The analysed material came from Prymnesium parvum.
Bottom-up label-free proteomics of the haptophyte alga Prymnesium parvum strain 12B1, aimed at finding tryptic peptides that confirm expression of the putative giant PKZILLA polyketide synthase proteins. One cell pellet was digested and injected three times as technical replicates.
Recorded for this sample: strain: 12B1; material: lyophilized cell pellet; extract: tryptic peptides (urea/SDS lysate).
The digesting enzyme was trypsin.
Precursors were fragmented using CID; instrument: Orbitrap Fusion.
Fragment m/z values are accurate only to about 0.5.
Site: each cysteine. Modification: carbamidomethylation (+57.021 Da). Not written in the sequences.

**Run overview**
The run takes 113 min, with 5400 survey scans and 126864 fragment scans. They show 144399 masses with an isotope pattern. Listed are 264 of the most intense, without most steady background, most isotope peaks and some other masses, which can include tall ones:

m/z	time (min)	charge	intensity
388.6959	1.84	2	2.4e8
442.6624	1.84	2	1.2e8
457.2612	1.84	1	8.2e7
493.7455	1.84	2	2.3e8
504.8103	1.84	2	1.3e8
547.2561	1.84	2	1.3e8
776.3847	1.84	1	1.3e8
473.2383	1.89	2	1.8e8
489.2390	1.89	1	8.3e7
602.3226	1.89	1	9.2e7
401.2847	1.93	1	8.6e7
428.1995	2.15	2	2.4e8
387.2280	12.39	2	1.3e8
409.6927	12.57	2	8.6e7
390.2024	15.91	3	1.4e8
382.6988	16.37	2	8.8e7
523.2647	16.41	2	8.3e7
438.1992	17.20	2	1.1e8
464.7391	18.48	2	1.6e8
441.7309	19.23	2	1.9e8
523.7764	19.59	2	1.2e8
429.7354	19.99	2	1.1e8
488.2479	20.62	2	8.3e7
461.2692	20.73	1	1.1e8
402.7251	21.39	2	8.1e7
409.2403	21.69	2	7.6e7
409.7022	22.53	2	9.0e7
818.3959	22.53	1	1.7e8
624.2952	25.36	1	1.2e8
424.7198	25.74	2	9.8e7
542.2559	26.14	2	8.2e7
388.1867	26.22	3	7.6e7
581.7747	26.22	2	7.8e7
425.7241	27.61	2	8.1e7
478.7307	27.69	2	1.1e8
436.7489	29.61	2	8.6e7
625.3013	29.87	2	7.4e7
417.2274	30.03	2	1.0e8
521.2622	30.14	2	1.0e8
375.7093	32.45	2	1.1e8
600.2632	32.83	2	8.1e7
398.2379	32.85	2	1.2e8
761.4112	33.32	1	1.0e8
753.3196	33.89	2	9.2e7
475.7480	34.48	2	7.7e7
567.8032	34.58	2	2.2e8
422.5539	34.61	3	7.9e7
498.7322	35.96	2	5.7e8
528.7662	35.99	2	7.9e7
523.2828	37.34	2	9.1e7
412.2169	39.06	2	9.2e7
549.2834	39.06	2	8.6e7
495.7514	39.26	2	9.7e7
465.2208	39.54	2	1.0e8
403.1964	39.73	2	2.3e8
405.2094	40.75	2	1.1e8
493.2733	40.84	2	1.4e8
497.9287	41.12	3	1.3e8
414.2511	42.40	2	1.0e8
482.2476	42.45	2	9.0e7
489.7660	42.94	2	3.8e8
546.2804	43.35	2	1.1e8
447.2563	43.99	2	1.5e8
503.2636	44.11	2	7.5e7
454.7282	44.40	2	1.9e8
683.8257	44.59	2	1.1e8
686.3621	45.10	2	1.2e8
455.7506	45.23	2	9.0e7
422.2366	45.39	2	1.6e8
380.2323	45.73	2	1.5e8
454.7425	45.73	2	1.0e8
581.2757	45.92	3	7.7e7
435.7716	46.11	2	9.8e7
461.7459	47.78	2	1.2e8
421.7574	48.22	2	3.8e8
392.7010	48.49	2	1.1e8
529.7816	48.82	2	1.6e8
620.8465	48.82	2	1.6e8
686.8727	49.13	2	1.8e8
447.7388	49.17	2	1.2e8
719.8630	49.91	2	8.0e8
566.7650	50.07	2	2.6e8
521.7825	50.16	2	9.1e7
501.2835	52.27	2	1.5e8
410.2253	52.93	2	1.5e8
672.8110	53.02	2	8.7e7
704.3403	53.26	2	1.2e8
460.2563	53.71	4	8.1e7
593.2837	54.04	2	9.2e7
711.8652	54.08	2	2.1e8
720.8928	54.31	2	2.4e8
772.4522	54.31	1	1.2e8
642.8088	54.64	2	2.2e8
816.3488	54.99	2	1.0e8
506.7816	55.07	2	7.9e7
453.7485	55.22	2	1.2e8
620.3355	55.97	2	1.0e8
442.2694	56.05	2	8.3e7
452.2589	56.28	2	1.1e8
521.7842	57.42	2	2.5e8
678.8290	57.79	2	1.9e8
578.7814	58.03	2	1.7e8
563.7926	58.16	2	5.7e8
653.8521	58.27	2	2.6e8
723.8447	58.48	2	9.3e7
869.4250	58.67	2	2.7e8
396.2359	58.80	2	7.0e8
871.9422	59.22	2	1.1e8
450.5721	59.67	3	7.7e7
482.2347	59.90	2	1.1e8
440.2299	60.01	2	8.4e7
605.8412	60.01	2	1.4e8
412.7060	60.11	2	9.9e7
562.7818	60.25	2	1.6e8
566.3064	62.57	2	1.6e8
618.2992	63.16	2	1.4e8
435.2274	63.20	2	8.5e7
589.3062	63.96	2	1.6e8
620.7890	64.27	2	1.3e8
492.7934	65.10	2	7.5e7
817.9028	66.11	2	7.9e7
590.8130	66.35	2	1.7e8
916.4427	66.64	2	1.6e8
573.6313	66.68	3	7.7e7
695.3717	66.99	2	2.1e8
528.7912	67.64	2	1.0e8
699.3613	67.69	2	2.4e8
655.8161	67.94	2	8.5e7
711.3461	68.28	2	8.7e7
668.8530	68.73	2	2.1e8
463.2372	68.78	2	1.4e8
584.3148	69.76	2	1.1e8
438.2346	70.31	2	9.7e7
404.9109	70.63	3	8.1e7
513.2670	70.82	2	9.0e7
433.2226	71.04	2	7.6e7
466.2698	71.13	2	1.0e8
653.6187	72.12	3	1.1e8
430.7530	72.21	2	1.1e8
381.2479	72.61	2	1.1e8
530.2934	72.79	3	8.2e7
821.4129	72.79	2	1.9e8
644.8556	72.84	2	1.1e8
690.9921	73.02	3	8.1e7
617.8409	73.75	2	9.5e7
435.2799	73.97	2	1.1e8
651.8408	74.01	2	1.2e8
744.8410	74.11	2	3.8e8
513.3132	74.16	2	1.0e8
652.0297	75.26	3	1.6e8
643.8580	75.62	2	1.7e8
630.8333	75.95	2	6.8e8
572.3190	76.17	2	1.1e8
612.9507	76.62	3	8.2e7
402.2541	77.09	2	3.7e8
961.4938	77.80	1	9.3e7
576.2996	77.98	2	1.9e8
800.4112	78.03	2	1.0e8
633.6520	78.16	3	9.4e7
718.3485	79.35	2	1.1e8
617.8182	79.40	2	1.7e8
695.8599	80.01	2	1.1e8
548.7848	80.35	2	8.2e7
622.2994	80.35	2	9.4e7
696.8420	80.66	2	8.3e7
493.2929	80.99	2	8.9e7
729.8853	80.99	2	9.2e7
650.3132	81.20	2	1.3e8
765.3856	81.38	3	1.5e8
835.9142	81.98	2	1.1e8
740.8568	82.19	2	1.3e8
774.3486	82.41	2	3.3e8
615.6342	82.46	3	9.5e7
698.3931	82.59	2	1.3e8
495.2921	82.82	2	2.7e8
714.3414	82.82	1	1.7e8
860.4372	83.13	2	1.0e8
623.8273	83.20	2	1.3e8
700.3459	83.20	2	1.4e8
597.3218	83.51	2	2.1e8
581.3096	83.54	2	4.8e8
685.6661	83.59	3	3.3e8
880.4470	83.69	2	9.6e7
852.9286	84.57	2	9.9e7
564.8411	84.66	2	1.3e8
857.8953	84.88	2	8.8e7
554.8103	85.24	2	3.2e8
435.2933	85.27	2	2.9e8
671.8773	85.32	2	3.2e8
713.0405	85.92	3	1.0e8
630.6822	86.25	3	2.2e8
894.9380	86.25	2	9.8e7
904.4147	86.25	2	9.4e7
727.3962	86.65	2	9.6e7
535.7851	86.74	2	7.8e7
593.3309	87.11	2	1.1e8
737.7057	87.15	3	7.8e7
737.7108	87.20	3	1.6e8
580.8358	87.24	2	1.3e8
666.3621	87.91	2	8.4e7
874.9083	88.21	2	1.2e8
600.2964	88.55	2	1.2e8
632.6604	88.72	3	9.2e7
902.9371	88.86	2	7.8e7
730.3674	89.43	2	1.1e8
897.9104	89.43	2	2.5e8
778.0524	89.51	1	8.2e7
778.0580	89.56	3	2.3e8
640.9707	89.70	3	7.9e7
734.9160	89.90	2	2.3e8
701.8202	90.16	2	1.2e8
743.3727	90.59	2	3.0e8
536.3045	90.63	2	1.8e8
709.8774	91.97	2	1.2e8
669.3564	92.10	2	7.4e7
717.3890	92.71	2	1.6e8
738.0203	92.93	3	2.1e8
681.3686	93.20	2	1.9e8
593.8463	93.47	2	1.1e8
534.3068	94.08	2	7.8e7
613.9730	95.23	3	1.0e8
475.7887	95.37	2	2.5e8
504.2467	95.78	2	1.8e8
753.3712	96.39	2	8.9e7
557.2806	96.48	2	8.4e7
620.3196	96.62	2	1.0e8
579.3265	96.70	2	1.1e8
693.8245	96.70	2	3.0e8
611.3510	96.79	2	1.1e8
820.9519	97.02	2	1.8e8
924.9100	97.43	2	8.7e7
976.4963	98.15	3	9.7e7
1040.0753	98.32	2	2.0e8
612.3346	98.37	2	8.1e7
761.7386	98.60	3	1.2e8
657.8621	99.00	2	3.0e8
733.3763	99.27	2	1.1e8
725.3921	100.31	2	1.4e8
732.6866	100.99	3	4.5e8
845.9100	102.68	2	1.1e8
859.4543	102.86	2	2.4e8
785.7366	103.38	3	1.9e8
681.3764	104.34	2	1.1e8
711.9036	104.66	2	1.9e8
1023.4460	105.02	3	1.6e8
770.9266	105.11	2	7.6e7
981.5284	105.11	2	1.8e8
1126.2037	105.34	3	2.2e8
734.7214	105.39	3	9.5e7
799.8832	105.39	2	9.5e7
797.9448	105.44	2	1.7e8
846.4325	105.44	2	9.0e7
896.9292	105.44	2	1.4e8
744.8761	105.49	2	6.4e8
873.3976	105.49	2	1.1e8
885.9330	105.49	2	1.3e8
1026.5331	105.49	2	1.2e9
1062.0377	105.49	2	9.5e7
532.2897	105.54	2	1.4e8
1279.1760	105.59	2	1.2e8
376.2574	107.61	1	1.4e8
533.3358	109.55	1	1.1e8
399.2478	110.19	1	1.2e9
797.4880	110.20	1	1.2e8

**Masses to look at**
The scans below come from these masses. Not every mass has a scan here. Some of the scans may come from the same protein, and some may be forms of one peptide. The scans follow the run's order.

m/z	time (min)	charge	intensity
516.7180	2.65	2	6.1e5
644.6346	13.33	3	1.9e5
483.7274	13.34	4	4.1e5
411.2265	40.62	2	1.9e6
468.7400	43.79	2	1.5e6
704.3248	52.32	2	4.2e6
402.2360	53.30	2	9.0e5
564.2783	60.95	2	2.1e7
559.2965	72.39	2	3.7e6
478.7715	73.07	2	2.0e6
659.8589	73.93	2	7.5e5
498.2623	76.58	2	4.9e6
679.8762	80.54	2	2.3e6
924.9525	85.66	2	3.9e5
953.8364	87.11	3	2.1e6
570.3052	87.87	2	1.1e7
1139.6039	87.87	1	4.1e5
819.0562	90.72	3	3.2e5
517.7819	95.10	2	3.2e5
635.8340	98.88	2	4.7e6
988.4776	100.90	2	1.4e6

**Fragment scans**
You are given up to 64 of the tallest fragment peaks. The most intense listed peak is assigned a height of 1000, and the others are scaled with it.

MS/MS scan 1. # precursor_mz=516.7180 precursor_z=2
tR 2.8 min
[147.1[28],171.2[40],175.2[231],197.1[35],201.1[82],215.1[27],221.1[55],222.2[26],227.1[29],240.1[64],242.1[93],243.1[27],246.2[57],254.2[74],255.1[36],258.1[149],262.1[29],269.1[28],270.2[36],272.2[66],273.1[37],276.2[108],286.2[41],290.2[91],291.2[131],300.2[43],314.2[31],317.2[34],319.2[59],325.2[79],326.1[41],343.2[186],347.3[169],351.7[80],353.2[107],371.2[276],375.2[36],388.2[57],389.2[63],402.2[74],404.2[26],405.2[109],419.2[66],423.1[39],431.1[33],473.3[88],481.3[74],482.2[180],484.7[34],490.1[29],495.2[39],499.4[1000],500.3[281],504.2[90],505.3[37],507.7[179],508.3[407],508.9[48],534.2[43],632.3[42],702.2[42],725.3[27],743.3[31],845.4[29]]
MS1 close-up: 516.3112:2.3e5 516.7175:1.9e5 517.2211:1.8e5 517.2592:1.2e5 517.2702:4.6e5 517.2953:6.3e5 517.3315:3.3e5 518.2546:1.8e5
Assignments:
175.2,y1
507.7,parent-H2O++
405.2,y3
290.2,y2
504.2,y4
272.2,y2-H2O
388.2,y3-NH3
632.3,y5
505.3,y4 iso1
270.2,b3-NH3
743.3,b7
269.1,b3-H2O
725.3,b7-H2O
Suggested sequence: GDNNQVDDR
How sure: 99%
Alternative assignments: nothing close
From: Signal peptidase complex catalytic subunit SEC11 (AB1Y20_005941, A0AB34J2G4)

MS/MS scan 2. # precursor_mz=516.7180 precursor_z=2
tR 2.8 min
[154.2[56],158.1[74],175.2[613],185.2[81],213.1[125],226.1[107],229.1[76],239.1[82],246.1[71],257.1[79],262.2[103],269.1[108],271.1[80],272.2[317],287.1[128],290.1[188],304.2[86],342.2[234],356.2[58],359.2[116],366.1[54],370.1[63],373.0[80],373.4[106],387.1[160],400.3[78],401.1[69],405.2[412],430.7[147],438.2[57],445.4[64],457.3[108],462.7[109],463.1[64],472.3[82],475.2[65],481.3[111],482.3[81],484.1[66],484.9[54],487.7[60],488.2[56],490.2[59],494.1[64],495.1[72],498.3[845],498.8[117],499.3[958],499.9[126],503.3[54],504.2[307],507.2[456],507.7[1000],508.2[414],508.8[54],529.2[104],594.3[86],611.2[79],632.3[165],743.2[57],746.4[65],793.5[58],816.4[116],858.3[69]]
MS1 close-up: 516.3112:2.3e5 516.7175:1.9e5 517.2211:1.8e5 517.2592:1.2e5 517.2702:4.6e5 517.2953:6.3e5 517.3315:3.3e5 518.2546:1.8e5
Same precursor as scan 1 and at about the same time. Shared peaks include scan 1's b7, y1, y2, y3, y4 and y5.
Assignments:
507.7,parent-H2O++
175.2,y1
405.2,y3
504.2,y4
290.1,y2
632.3,y5
387.1,y3-H2O
430.7,y7++
287.1,b3
269.1,b3-H2O
529.2,b5
611.2,b6-NH3
158.1,y1-NH3
858.3,b8
746.4,y6
743.2,b7
488.2,y8++
Suggested sequence: GDNNQVDDR
How sure: 99%
Alternative assignments: nothing close
From: Signal peptidase complex catalytic subunit SEC11 (AB1Y20_005941, A0AB34J2G4)

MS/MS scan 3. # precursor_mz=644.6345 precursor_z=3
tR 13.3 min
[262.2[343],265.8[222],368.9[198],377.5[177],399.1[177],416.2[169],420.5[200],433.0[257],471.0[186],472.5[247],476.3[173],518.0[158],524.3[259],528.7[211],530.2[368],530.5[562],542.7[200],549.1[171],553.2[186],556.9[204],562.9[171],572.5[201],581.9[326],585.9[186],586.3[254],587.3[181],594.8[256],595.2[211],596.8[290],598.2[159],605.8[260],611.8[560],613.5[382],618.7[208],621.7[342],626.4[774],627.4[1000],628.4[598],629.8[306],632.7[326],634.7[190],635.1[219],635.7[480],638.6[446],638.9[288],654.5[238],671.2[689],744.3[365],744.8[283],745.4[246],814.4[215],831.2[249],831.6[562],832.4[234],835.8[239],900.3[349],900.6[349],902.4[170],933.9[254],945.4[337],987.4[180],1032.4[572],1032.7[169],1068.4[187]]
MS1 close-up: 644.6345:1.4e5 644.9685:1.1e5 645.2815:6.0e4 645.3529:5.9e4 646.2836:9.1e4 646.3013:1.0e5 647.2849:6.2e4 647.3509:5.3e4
Assignments:
671.2,b7
1032.4,y9
831.6,y7
530.5,y4
744.3,y6
900.3,b9
262.2,y2
945.4,y8
638.9,parent-H2O+++
594.8,b12++
835.8,b16++
265.8,y4++
814.4,y7-NH3
553.2,b6-NH3
585.9,b12-H2O++
987.4,b10
399.1,y3
902.4,y17++
416.2,y7++
Suggested sequence: KGGAQQTTQSNSVDMHSR
How sure: 99%
Alternative assignments: nothing close
From: non-specific serine/threonine protein kinase (AB1Y20_019401, A0AB34JUI1)

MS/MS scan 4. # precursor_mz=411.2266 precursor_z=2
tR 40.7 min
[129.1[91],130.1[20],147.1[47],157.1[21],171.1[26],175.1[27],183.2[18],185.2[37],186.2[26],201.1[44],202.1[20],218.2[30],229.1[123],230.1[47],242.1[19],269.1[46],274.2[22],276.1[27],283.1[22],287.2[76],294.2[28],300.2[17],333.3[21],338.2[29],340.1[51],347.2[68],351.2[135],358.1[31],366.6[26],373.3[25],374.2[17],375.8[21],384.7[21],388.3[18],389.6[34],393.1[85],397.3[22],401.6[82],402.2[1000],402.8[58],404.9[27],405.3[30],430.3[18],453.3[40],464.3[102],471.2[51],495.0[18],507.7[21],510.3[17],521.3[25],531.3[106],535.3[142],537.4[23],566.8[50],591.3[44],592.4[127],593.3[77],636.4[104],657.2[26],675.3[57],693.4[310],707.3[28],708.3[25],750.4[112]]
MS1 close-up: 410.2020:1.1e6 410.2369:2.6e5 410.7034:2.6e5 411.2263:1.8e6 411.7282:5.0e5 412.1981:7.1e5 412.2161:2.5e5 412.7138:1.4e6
Assignments:
402.2,parent-H2O++
693.4,y7
535.3,y5
351.2,y3
750.4,y8
636.4,y6
464.3,y4
129.1,b2
287.2,b4
340.1,b5-H2O
471.2,b6
147.1,y1
269.1,b4-H2O
453.3,b6-H2O
358.1,b5
294.2,y2
657.2,b8-H2O
333.3,y3-H2O
510.3,b7-H2O
Suggested sequence: AGGTALGFK
How sure: 99%
Alternative assignments: nothing close
From: Chorismate synthase (AB1Y20_021024, A0AB34JKC2)

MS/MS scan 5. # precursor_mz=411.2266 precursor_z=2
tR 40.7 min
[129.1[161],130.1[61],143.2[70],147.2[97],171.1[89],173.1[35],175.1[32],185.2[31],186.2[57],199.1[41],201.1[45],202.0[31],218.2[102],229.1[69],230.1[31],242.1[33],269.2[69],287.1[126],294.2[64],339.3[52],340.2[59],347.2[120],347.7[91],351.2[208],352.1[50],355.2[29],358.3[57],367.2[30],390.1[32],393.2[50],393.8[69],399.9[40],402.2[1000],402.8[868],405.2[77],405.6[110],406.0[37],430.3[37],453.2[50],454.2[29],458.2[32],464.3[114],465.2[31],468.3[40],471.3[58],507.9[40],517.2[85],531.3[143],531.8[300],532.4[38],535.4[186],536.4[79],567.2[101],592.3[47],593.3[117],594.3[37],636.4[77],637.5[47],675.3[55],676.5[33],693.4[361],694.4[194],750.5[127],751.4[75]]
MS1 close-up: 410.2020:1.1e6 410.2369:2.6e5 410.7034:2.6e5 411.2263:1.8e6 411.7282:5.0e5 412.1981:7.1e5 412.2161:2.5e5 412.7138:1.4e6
Same precursor as scan 4 and at about the same time. Recurring here: that scan's y1, y2, y3, y4, y5, y6, y7 and y8.
Assignments:
402.2,parent-H2O++
693.4,y7
351.2,y3
694.4,y7 iso1
535.4,y5
129.1,b2
750.5,y8
287.1,b4
347.2,y7++
464.3,y4
147.2,y1
536.4,y5 iso1
636.4,y6
751.4,y8 iso1
269.2,b4-H2O
294.2,y2
340.2,b5-H2O
471.3,b6
186.2,b3
358.3,b5
352.1,y3 iso1
465.2,y4 iso1
Suggested sequence: AGGTALGFK
How sure: 99%
Alternative assignments: nothing close
From: Chorismate synthase (AB1Y20_021024, A0AB34JKC2)

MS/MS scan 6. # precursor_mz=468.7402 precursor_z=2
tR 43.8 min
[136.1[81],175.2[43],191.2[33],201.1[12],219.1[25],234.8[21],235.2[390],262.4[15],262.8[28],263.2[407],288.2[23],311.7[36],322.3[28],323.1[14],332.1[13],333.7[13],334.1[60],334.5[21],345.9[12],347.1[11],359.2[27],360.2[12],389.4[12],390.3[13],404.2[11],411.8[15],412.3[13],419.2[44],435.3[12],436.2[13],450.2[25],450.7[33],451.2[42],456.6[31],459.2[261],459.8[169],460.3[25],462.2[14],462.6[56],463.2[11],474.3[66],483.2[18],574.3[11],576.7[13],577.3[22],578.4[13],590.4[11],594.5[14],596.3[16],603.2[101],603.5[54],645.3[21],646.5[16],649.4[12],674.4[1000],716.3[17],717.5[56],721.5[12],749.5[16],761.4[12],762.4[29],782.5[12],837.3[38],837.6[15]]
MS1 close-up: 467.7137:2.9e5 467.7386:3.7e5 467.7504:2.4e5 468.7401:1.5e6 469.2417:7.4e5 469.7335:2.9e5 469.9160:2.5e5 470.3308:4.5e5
Assignments:
674.4,y6
263.2,b2
235.2,a2
459.2,parent-H2O++
603.2,y5
136.1,immonium Y
474.3,y4
334.1,b3
419.2,y7++
175.2,y1
837.3,y7
762.4,b7
359.2,y3
288.2,y2
Suggested sequence: VYAEDALR
How sure: 99%
Alternative assignments: nothing close
From: Propionyl-CoA carboxylase alpha chain, mitochondrial (AB1Y20_020097, A0AB34JU76)

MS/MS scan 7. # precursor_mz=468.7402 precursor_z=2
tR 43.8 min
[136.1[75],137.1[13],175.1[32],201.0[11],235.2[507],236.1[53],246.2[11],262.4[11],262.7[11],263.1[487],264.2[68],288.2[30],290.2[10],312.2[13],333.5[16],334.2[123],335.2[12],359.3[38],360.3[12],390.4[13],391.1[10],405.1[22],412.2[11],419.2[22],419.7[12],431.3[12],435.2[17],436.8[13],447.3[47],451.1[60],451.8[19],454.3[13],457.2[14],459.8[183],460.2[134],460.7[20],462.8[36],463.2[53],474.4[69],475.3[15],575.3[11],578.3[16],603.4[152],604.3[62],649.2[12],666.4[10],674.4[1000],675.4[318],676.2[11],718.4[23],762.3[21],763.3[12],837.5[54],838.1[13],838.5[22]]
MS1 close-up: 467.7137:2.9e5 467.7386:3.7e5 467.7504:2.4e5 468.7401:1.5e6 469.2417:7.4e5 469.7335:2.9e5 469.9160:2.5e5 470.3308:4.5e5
The same precursor as scan 6 and at about the same time. Recurring here: scan 6's y1, y2, y3, y4, y5, y6, y7 and y7++.
Assignments:
674.4,y6
235.2,a2
263.1,b2
675.4,y6 iso1
459.8,parent-H2O++
603.4,y5
334.2,b3
136.1,immonium Y
474.4,y4
604.3,y5 iso1
837.5,y7
463.2,b4
359.3,y3
175.1,y1
288.2,y2
419.2,y7++
762.3,b7
475.3,y4 iso1
360.3,y3 iso1
763.3,b7 iso1
Suggested sequence: VYAEDALR
How sure: 99%
Alternative assignments: nothing close
From: Propionyl-CoA carboxylase alpha chain, mitochondrial (AB1Y20_020097, A0AB34JU76)

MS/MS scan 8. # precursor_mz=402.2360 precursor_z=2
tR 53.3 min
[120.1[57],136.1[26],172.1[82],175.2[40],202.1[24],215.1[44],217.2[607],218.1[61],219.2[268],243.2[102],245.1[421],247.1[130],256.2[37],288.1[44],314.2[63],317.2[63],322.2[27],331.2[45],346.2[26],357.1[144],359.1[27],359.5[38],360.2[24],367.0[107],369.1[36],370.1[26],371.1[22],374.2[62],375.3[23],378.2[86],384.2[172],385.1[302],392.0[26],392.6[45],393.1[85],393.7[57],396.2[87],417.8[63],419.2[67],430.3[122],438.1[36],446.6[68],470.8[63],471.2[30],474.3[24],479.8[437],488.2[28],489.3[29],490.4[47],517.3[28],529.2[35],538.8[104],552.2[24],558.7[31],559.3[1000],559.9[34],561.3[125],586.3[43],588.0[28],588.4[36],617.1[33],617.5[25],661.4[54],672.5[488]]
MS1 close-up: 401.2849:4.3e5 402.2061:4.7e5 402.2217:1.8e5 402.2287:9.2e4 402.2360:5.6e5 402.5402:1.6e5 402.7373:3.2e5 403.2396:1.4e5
Assignments:
559.3,y5
217.2,a2
672.5,y6
245.1,b2
357.1,b3-NH3
430.3,y4
393.1,parent-H2O++
317.2,y3
374.2,b3
218.1,y2
586.3,b5
346.2,a3
375.3,b3 iso1
Suggested sequence: MLEIVAK
How sure: 75%
Alternative assignments: something unlisted, probability 25%
From: ABC transporter domain-containing protein (AB1Y20_010953, A0AB34ITA8), if the peptide is right

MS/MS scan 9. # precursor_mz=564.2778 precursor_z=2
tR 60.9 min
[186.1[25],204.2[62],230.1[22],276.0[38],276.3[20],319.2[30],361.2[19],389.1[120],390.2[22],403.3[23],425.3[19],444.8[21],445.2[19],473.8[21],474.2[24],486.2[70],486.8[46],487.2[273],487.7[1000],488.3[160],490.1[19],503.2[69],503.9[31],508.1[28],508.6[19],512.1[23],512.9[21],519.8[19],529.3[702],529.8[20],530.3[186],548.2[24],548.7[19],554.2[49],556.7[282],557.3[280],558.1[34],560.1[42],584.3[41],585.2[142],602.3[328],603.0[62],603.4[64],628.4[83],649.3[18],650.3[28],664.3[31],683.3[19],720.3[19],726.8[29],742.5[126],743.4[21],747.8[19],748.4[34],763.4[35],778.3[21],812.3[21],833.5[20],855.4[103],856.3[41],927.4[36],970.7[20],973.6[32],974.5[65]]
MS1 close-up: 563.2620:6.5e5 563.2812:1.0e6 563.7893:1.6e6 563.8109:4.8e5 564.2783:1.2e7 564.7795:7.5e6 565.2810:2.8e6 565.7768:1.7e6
Assignments: no assignments
Suggested sequence: not identified

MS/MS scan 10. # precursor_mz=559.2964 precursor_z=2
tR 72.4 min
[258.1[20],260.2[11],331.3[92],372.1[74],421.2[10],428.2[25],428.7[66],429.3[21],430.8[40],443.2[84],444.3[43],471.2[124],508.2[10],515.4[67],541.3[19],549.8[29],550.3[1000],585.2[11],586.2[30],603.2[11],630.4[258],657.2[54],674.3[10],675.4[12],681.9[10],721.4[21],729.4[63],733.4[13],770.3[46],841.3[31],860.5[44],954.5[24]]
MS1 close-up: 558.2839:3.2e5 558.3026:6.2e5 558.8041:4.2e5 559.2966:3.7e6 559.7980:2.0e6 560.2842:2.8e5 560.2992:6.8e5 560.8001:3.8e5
Assignments:
550.3,parent-H2O++
630.4,y6
471.2,b4-NH3
331.3,y3
372.1,b3-NH3
515.4,y5
729.4,y7
657.2,b6-NH3
770.3,b7-NH3
860.5,y8
444.3,y4
430.8,y8++
586.2,b5-NH3
954.5,b9-NH3
258.1,b2
260.2,y2
603.2,b5
674.3,b6
Suggested sequence: QEMVDAIALK
How sure: 99%
Alternative assignments: nothing close
From: HU family DNA-binding protein (AB1Y20_022423, A0AB34JIY6)

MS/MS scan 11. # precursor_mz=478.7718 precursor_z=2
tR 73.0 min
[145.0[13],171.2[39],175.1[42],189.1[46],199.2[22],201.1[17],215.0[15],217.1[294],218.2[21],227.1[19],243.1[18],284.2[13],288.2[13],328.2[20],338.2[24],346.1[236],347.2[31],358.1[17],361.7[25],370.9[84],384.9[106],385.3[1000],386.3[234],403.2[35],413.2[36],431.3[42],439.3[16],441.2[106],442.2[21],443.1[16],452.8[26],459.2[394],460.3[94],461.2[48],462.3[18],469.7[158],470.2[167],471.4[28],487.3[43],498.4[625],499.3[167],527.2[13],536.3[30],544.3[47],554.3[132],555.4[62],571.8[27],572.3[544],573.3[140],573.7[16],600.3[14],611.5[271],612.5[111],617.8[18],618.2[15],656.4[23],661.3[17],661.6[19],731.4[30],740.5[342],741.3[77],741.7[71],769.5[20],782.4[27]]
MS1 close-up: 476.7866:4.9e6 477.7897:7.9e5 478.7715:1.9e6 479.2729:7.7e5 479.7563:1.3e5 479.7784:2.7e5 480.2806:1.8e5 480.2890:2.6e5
Assignments:
385.3,y3
498.4,y4
572.3,b5
459.2,b4
740.5,y6
217.1,b2
611.5,y5
346.1,b3
386.3,y3 iso1
499.3,y4 iso1
469.7,parent-H2O++
573.3,b5 iso1
554.3,b5-H2O
612.5,y5 iso1
441.2,b4-H2O
460.3,b4 iso1
370.9,y6++
555.4,b5-H2O iso1
544.3,a5
189.1,a2
175.1,y1
431.3,a4
782.4,b7
199.2,b2-H2O
442.2,b4-H2O iso1
Suggested sequence: TDELLPLR
How sure: 99%
Alternative assignments: nothing close
From: Chorismate synthase (AB1Y20_021024, A0AB34JKC2)

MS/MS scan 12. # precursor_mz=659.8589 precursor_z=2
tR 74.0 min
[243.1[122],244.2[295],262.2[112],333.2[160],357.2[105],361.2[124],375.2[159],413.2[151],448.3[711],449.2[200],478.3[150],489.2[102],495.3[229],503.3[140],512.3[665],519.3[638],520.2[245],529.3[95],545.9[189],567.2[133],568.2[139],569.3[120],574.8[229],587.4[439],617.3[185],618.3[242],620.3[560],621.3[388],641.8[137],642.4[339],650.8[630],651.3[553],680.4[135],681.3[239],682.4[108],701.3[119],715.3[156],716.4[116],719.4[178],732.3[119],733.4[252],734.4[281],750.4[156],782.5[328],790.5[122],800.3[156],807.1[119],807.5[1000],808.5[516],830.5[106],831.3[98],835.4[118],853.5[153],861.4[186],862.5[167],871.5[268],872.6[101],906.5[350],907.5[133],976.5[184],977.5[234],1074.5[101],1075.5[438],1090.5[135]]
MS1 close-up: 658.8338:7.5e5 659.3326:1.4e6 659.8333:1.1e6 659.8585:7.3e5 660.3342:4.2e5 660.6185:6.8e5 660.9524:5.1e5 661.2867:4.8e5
Assignments:
807.5,y7
512.3,b5
650.8,parent-H2O++
808.5,y7 iso1
587.4,y5
906.5,y8
733.4,y6-NH3
574.8,y10++
495.3,b5-NH3
750.4,y6
715.3,b7-NH3
413.2,b4
907.5,y8 iso1
790.5,y7-NH3
732.3,b7
Suggested sequence: VANQVGYPVMLK
How sure: 90%
Alternative assignments: nothing close
From: Propionyl-CoA carboxylase alpha chain, mitochondrial (AB1Y20_020097, A0AB34JU76)

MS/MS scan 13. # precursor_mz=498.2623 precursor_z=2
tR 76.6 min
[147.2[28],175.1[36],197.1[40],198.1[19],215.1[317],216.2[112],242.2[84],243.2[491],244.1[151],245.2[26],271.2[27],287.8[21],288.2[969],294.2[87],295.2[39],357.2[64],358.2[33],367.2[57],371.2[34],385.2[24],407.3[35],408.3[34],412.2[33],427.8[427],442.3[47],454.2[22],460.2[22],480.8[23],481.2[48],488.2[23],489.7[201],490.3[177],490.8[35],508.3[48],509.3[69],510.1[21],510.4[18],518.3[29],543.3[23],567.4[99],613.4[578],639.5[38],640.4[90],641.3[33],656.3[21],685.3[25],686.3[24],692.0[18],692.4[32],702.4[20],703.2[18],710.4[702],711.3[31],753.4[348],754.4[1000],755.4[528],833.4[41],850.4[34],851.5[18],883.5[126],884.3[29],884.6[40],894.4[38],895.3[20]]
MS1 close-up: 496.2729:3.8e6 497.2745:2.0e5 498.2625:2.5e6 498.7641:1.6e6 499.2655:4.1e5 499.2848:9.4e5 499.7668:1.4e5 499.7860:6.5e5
Assignments:
243.2,b2
753.4,y6
215.1,a2
294.2,y2
357.2,b3
508.3,y4
639.5,y5
407.3,y3
147.2,y1
685.3,b6-NH3
488.2,b4
460.2,a4
702.4,b6
Suggested sequence: LENMTLFK
How sure: 99%
Alternative assignments: nothing close
From: CS domain-containing protein (AB1Y20_012881, A0AB34IKK9)

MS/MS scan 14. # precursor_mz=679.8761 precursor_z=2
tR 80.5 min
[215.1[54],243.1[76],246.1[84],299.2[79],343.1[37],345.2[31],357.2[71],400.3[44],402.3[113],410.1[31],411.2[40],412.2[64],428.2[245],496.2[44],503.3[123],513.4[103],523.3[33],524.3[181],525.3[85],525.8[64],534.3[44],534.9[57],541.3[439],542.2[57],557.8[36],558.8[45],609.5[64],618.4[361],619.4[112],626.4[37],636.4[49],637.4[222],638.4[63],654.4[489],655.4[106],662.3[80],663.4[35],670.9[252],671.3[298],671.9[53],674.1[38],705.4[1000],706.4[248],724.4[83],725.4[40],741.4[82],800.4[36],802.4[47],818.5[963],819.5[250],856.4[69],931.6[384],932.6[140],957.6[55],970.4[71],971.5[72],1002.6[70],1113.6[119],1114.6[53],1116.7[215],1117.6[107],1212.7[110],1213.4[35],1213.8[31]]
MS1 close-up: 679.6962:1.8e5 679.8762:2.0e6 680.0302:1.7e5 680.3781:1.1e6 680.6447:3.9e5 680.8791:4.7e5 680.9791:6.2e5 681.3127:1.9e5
Assignments:
705.4,y7
818.5,y8
654.4,b6
541.3,b5
931.6,y9
618.4,y6
670.9,parent-H2O++
819.5,y8 iso1
706.4,y7 iso1
428.2,b4
637.4,b6-NH3
1116.7,y11
524.3,b5-NH3
932.6,y9 iso1
503.3,y5
1113.6,b11
402.3,y4
619.4,y6 iso1
1212.7,b12
1117.6,y11 iso1
655.4,b6 iso1
513.4,a5
525.3,b5-NH3 iso1
246.1,y2
724.4,b7-NH3
741.4,b7
243.1,b2
357.2,b3
1002.6,y10
856.4,b8
638.4,b6-NH3 iso1
542.2,b5 iso1
957.6,b9
215.1,a2
1114.6,b11 iso1
636.4,b6-H2O
558.8,y11++
400.3,a4
411.2,b4-NH3
725.4,b7-NH3 iso1
626.4,a6
800.4,y8-H2O
523.3,b5-H2O
410.1,b4-H2O
345.2,y3
Suggested sequence: LENALLSDTGVVK
How sure: 99%
Alternative assignments: nothing close
From: non-specific serine/threonine protein kinase (AB1Y20_019401, A0AB34JUI1)

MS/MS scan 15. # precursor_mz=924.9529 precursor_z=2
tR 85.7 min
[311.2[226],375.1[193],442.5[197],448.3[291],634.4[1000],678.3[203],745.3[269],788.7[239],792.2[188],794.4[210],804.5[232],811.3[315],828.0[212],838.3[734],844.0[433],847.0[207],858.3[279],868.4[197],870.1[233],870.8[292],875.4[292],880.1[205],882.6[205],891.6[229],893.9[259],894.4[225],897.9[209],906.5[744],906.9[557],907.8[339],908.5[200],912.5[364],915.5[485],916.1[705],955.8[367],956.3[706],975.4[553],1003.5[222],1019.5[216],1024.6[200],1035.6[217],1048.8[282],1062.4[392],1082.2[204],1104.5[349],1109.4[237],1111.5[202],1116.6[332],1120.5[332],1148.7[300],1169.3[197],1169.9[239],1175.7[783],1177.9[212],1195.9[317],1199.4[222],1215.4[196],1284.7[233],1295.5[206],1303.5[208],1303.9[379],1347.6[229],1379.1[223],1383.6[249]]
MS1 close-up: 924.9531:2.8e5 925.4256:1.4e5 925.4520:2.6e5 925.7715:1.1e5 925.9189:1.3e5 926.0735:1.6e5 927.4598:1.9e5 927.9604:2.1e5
Assignments:
634.4,y6
1175.7,y11
916.1,parent-H2O++
975.4,y9
1303.9,y12
1104.5,y10
1116.6,b10
811.3,y15++
448.3,y4
745.3,b7
1284.7,b12-H2O
1003.5,b9
868.4,y16++
Suggested sequence: LDESTQAEEIVSVTEAK
How sure: 99%
Alternative assignments: nothing close
From: Propionyl-CoA carboxylase alpha chain, mitochondrial (AB1Y20_020097, A0AB34JU76)

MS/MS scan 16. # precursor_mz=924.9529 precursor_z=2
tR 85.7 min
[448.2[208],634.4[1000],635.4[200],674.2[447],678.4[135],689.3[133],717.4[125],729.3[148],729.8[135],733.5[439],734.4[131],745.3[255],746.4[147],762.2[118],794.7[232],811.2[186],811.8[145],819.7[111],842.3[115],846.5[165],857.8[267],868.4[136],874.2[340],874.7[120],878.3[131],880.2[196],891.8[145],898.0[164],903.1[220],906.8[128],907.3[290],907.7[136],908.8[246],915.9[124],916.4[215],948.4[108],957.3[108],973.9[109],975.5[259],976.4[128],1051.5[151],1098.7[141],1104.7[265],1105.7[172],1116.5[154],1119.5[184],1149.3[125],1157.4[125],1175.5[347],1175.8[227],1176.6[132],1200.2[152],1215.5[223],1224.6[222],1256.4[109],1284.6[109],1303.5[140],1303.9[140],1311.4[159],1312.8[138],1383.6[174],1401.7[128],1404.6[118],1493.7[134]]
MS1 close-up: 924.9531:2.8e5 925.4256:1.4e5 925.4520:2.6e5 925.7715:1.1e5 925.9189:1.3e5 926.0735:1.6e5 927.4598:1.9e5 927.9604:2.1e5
Same precursor as scan 15 and at about the same time. Recurring here: that scan's b10, y4, y6, y9, y10, y11, y12 and y16++.
Assignments:
634.4,y6
674.2,b6
733.5,y7
1175.5,y11
874.2,b8
1104.7,y10
975.5,y9
745.3,b7
1215.5,b11
448.2,y4
635.4,y6 iso1
1383.6,b13-H2O
1105.7,y10 iso1
846.5,y8
1116.5,b10
746.4,b7 iso1
1303.5,y12
868.4,y16++
734.4,y7 iso1
1401.7,b13
976.4,y9 iso1
717.4,a7
915.9,parent-H2O++
1404.6,y13
1284.6,b12-H2O
Suggested sequence: LDESTQAEEIVSVTEAK
How sure: 99%
Alternative assignments: nothing close
From: Propionyl-CoA carboxylase alpha chain, mitochondrial (AB1Y20_020097, A0AB34JU76)

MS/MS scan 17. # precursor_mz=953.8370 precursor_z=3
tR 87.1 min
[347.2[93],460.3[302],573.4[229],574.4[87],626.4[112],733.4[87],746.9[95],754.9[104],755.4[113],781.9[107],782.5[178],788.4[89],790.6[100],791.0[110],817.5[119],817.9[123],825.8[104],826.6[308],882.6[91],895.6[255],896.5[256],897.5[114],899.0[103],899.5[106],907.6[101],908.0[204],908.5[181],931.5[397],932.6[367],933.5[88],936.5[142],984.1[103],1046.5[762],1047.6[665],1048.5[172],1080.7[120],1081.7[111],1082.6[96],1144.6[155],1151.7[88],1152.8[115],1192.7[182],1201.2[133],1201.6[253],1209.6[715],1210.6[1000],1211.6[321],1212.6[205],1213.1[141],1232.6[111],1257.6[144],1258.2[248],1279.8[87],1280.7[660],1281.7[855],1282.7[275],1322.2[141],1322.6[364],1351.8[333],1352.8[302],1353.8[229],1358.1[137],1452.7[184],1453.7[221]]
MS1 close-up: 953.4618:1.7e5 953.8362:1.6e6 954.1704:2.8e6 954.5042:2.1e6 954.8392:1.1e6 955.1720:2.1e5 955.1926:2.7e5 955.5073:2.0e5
Assignments:
1046.5,y10
1209.6,y11
1280.7,y12
931.5,y9
1351.8,y13
460.3,y4
1352.8,y13 iso1
895.6,b9
573.4,y5
1452.7,y14
782.5,b8
1257.6,b25++
1322.2,b26++
1080.7,b11
755.4,b15++
907.6,b18++
790.6,b16++
347.2,y3
1151.7,b12
1279.8,b13
574.4,y5 iso1
Suggested sequence: VAVKPVSTIGQAQQTAAYDGSDVILEAK
How sure: 99%
Alternative assignments: nothing close
From: Chorismate synthase (AB1Y20_021024, A0AB34JKC2)

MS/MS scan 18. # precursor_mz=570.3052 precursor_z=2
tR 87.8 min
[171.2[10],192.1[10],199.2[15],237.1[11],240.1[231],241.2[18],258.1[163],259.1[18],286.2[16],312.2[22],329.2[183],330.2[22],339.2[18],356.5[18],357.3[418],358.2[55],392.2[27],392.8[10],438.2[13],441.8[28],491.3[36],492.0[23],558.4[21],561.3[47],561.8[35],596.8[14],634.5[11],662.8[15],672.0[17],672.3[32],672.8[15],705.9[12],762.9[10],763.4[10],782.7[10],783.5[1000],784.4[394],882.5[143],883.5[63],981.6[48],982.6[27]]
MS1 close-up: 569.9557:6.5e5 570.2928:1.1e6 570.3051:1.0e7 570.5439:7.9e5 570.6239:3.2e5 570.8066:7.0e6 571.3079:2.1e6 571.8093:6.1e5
Assignments:
783.5,y7
357.3,b4
784.4,y7 iso1
240.1,b3-H2O
329.2,a4
258.1,b3
882.5,y8
883.5,y8 iso1
358.2,b4 iso1
981.6,y9
561.3,parent-H2O++
491.3,y9++
441.8,y8++
392.2,y7++
982.6,y9 iso1
Suggested sequence: ASVVPTFSFGK
How sure: 90%
Alternative assignments: nothing close
From: HU family DNA-binding protein (AB1Y20_022423, A0AB34JIY6)

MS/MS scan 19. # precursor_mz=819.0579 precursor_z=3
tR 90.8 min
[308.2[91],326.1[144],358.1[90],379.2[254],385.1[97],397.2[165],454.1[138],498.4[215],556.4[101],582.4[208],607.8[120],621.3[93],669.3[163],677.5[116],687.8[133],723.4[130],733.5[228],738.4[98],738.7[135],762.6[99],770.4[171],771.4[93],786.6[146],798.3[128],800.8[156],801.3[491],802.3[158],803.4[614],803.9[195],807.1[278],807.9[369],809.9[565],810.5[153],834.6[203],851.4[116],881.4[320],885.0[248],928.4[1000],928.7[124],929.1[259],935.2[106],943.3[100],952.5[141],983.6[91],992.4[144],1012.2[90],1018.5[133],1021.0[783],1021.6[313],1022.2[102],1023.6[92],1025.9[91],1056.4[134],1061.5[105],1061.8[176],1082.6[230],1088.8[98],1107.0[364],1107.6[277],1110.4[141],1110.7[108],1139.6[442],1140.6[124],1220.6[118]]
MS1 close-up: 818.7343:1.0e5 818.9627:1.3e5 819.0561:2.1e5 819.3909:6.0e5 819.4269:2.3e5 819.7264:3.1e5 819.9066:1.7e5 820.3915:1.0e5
Assignments:
928.4,y15++
1021.0,y17++
803.4,y13++
1107.0,y19++
885.0,y14++
397.2,b4-H2O
669.3,b7-H2O
800.8,b14++
992.4,y16++
326.1,b3-H2O
1110.4,b10
454.1,b5-H2O
1056.4,y18++
Suggested sequence: ELTAGQSYPYLFTQCEAIHAR
How sure: 90%
Alternative assignments: nothing close
From: Peptidase M1 leukotriene A4 hydrolase/aminopeptidase C-terminal domain-containing protein (AB1Y20_018001, A0AB34JNL5)

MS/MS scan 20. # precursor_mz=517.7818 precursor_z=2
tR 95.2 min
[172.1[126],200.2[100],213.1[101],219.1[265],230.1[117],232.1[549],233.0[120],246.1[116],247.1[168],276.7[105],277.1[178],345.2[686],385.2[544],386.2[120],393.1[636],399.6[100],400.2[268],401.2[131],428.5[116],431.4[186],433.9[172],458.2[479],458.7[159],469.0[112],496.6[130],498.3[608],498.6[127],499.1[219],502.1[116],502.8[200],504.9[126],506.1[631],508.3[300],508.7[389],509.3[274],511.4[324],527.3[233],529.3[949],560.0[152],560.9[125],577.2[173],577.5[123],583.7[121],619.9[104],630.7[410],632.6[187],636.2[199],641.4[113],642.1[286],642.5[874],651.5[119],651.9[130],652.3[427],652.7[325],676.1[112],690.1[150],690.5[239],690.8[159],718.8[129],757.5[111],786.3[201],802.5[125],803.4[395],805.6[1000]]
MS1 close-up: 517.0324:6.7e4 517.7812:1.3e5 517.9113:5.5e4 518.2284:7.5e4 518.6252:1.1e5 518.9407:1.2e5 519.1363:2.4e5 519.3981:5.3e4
Assignments:
805.6,y7
529.3,y5
642.5,y6
345.2,y3
393.1,b3
506.1,b4
232.1,y2
458.2,y4
803.4,b7
508.7,parent-H2O++
690.5,b6
577.2,b5
230.1,b2
213.1,b2-NH3
Suggested sequence: NDYLALLGR
How sure: 99%
Alternative assignments: nothing close
From: Tetratricopeptide repeat protein (AB1Y20_017713, A0AB34JMJ2)

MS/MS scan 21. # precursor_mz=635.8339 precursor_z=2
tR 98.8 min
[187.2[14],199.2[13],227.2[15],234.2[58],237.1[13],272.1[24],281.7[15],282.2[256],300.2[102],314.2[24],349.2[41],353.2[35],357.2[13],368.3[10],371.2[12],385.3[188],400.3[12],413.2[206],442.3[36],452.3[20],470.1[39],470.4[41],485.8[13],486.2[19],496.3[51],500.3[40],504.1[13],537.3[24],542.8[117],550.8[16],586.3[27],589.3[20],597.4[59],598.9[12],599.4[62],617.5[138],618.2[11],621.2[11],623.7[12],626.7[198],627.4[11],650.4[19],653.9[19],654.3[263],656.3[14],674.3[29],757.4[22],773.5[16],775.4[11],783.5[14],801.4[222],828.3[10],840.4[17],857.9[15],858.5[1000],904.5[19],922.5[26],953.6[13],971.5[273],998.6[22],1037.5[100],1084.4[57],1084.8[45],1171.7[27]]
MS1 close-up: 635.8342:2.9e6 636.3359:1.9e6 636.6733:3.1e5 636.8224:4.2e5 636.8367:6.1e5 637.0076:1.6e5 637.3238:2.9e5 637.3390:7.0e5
Assignments:
858.5,y8
971.5,y9
654.3,y6
282.2,b3-H2O
801.4,y7
413.2,b4
626.7,parent-H2O++
385.3,a4
617.5,b6
542.8,y10++
300.2,b3
1037.5,b10
599.4,b6-H2O
597.4,y5
234.2,y2
1084.4,y10
496.3,y4
349.2,y3
470.4,b5
442.3,a5
674.3,b7
1171.7,y11
586.3,y11++
922.5,b9
272.1,a3
757.4,b8-H2O
452.3,b5-H2O
Suggested sequence: VSLIGFGTFDSK
How sure: 99%
Alternative assignments: nothing close
From: HU family DNA-binding protein (AB1Y20_022423, A0AB34JIY6)

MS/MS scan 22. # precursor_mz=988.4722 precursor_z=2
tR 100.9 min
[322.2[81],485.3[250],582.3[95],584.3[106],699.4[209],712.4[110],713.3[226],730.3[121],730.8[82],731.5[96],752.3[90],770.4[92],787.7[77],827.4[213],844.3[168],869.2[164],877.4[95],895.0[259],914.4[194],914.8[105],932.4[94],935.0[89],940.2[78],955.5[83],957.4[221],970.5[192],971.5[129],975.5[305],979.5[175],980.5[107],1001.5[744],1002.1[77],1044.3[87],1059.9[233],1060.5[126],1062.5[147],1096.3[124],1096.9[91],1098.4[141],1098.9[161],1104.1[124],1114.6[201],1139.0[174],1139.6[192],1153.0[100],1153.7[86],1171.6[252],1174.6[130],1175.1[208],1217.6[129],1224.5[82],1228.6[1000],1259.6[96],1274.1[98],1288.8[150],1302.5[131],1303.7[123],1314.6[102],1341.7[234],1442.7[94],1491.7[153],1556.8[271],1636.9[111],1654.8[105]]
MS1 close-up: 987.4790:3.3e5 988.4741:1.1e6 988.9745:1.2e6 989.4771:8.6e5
Assignments:
1228.6,y12
1001.5,y9
975.5,b11
1556.8,y16
1171.6,y11
485.3,y3
1341.7,y13
957.4,b11-H2O
827.4,y7
699.4,y5
1114.6,y10
914.4,y8
979.5,parent-H2O++
1491.7,b17
1062.5,b12
730.3,b8-H2O
584.3,y4
1654.8,b18
1259.6,b15-H2O
1442.7,y14
770.4,y6
322.2,y2
Suggested sequence: SNFAGGTLGGISSGADVYFR
How sure: 99%
Alternative assignments: nothing close
From: Chorismate synthase (AB1Y20_021024, A0AB34JKC2)

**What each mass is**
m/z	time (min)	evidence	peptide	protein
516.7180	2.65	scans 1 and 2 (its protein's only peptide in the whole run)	GDNNQVDDR	Signal peptidase complex catalytic subunit SEC11 (A0AB34J2G4) (rests on one peptide)
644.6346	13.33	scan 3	KGGAQQTTQSNSVDMHSR	non-specific serine/threonine protein kinase (A0AB34JUI1)
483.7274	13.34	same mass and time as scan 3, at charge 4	KGGAQQTTQSNSVDMHSR	non-specific serine/threonine protein kinase (A0AB34JUI1)
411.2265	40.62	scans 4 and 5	AGGTALGFK	Chorismate synthase (A0AB34JKC2)
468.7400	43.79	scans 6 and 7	VYAEDALR	Propionyl-CoA carboxylase alpha chain, mitochondrial (A0AB34JU76)
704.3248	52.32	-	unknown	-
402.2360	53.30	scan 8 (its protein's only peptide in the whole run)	MLEIVAK (uncertain)	ABC transporter domain-containing protein (A0AB34ITA8), if the peptide is right (rests on one peptide)
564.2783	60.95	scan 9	unknown	-
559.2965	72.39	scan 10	QEMVDAIALK	HU family DNA-binding protein (A0AB34JIY6)
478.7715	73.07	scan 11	TDELLPLR	Chorismate synthase (A0AB34JKC2)
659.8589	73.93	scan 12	VANQVGYPVMLK	Propionyl-CoA carboxylase alpha chain, mitochondrial (A0AB34JU76)
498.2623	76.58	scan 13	LENMTLFK	CS domain-containing protein (A0AB34IKK9)
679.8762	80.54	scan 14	LENALLSDTGVVK	non-specific serine/threonine protein kinase (A0AB34JUI1)
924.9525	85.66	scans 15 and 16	LDESTQAEEIVSVTEAK	Propionyl-CoA carboxylase alpha chain, mitochondrial (A0AB34JU76)
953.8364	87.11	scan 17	VAVKPVSTIGQAQQTAAYDGSDVILEAK	Chorismate synthase (A0AB34JKC2)
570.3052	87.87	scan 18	ASVVPTFSFGK	HU family DNA-binding protein (A0AB34JIY6)
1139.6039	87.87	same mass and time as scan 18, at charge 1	ASVVPTFSFGK	HU family DNA-binding protein (A0AB34JIY6)
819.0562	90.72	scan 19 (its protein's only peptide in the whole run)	ELTAGQSYPYLFTQCEAIHAR	Peptidase M1 leukotriene A4 hydrolase/aminopeptidase C-terminal domain-containing protein (A0AB34JNL5) (rests on one peptide)
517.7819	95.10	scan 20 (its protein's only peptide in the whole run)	NDYLALLGR	Tetratricopeptide repeat protein (A0AB34JMJ2) (rests on one peptide)
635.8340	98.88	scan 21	VSLIGFGTFDSK	HU family DNA-binding protein (A0AB34JIY6)
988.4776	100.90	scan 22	SNFAGGTLGGISSGADVYFR	Chorismate synthase (A0AB34JKC2)

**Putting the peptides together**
- Scans 3 and 14: 2 peptides of non-specific serine/threonine protein kinase (AB1Y20_019401, A0AB34JUI1). These scans cover residues 6-23 and 154-166 of its 394 residues.
- Scans 4, 5, 11, 17 and 22: 4 peptides of Chorismate synthase (AB1Y20_021024, A0AB34JKC2). These scans cover residues 268-275 and 371-427 of its 493 residues.
- Scans 6, 7, 12, 15 and 16: 3 peptides of Propionyl-CoA carboxylase alpha chain, mitochondrial (AB1Y20_020097, A0AB34JU76). These scans cover residues 155-166, 347-354 and 526-542 of its 721 residues.
- Scans 10, 18 and 21: 3 peptides of HU family DNA-binding protein (AB1Y20_022423, A0AB34JIY6). These scans cover residues 48-57, 86-97 and 117-127 of its 146 residues.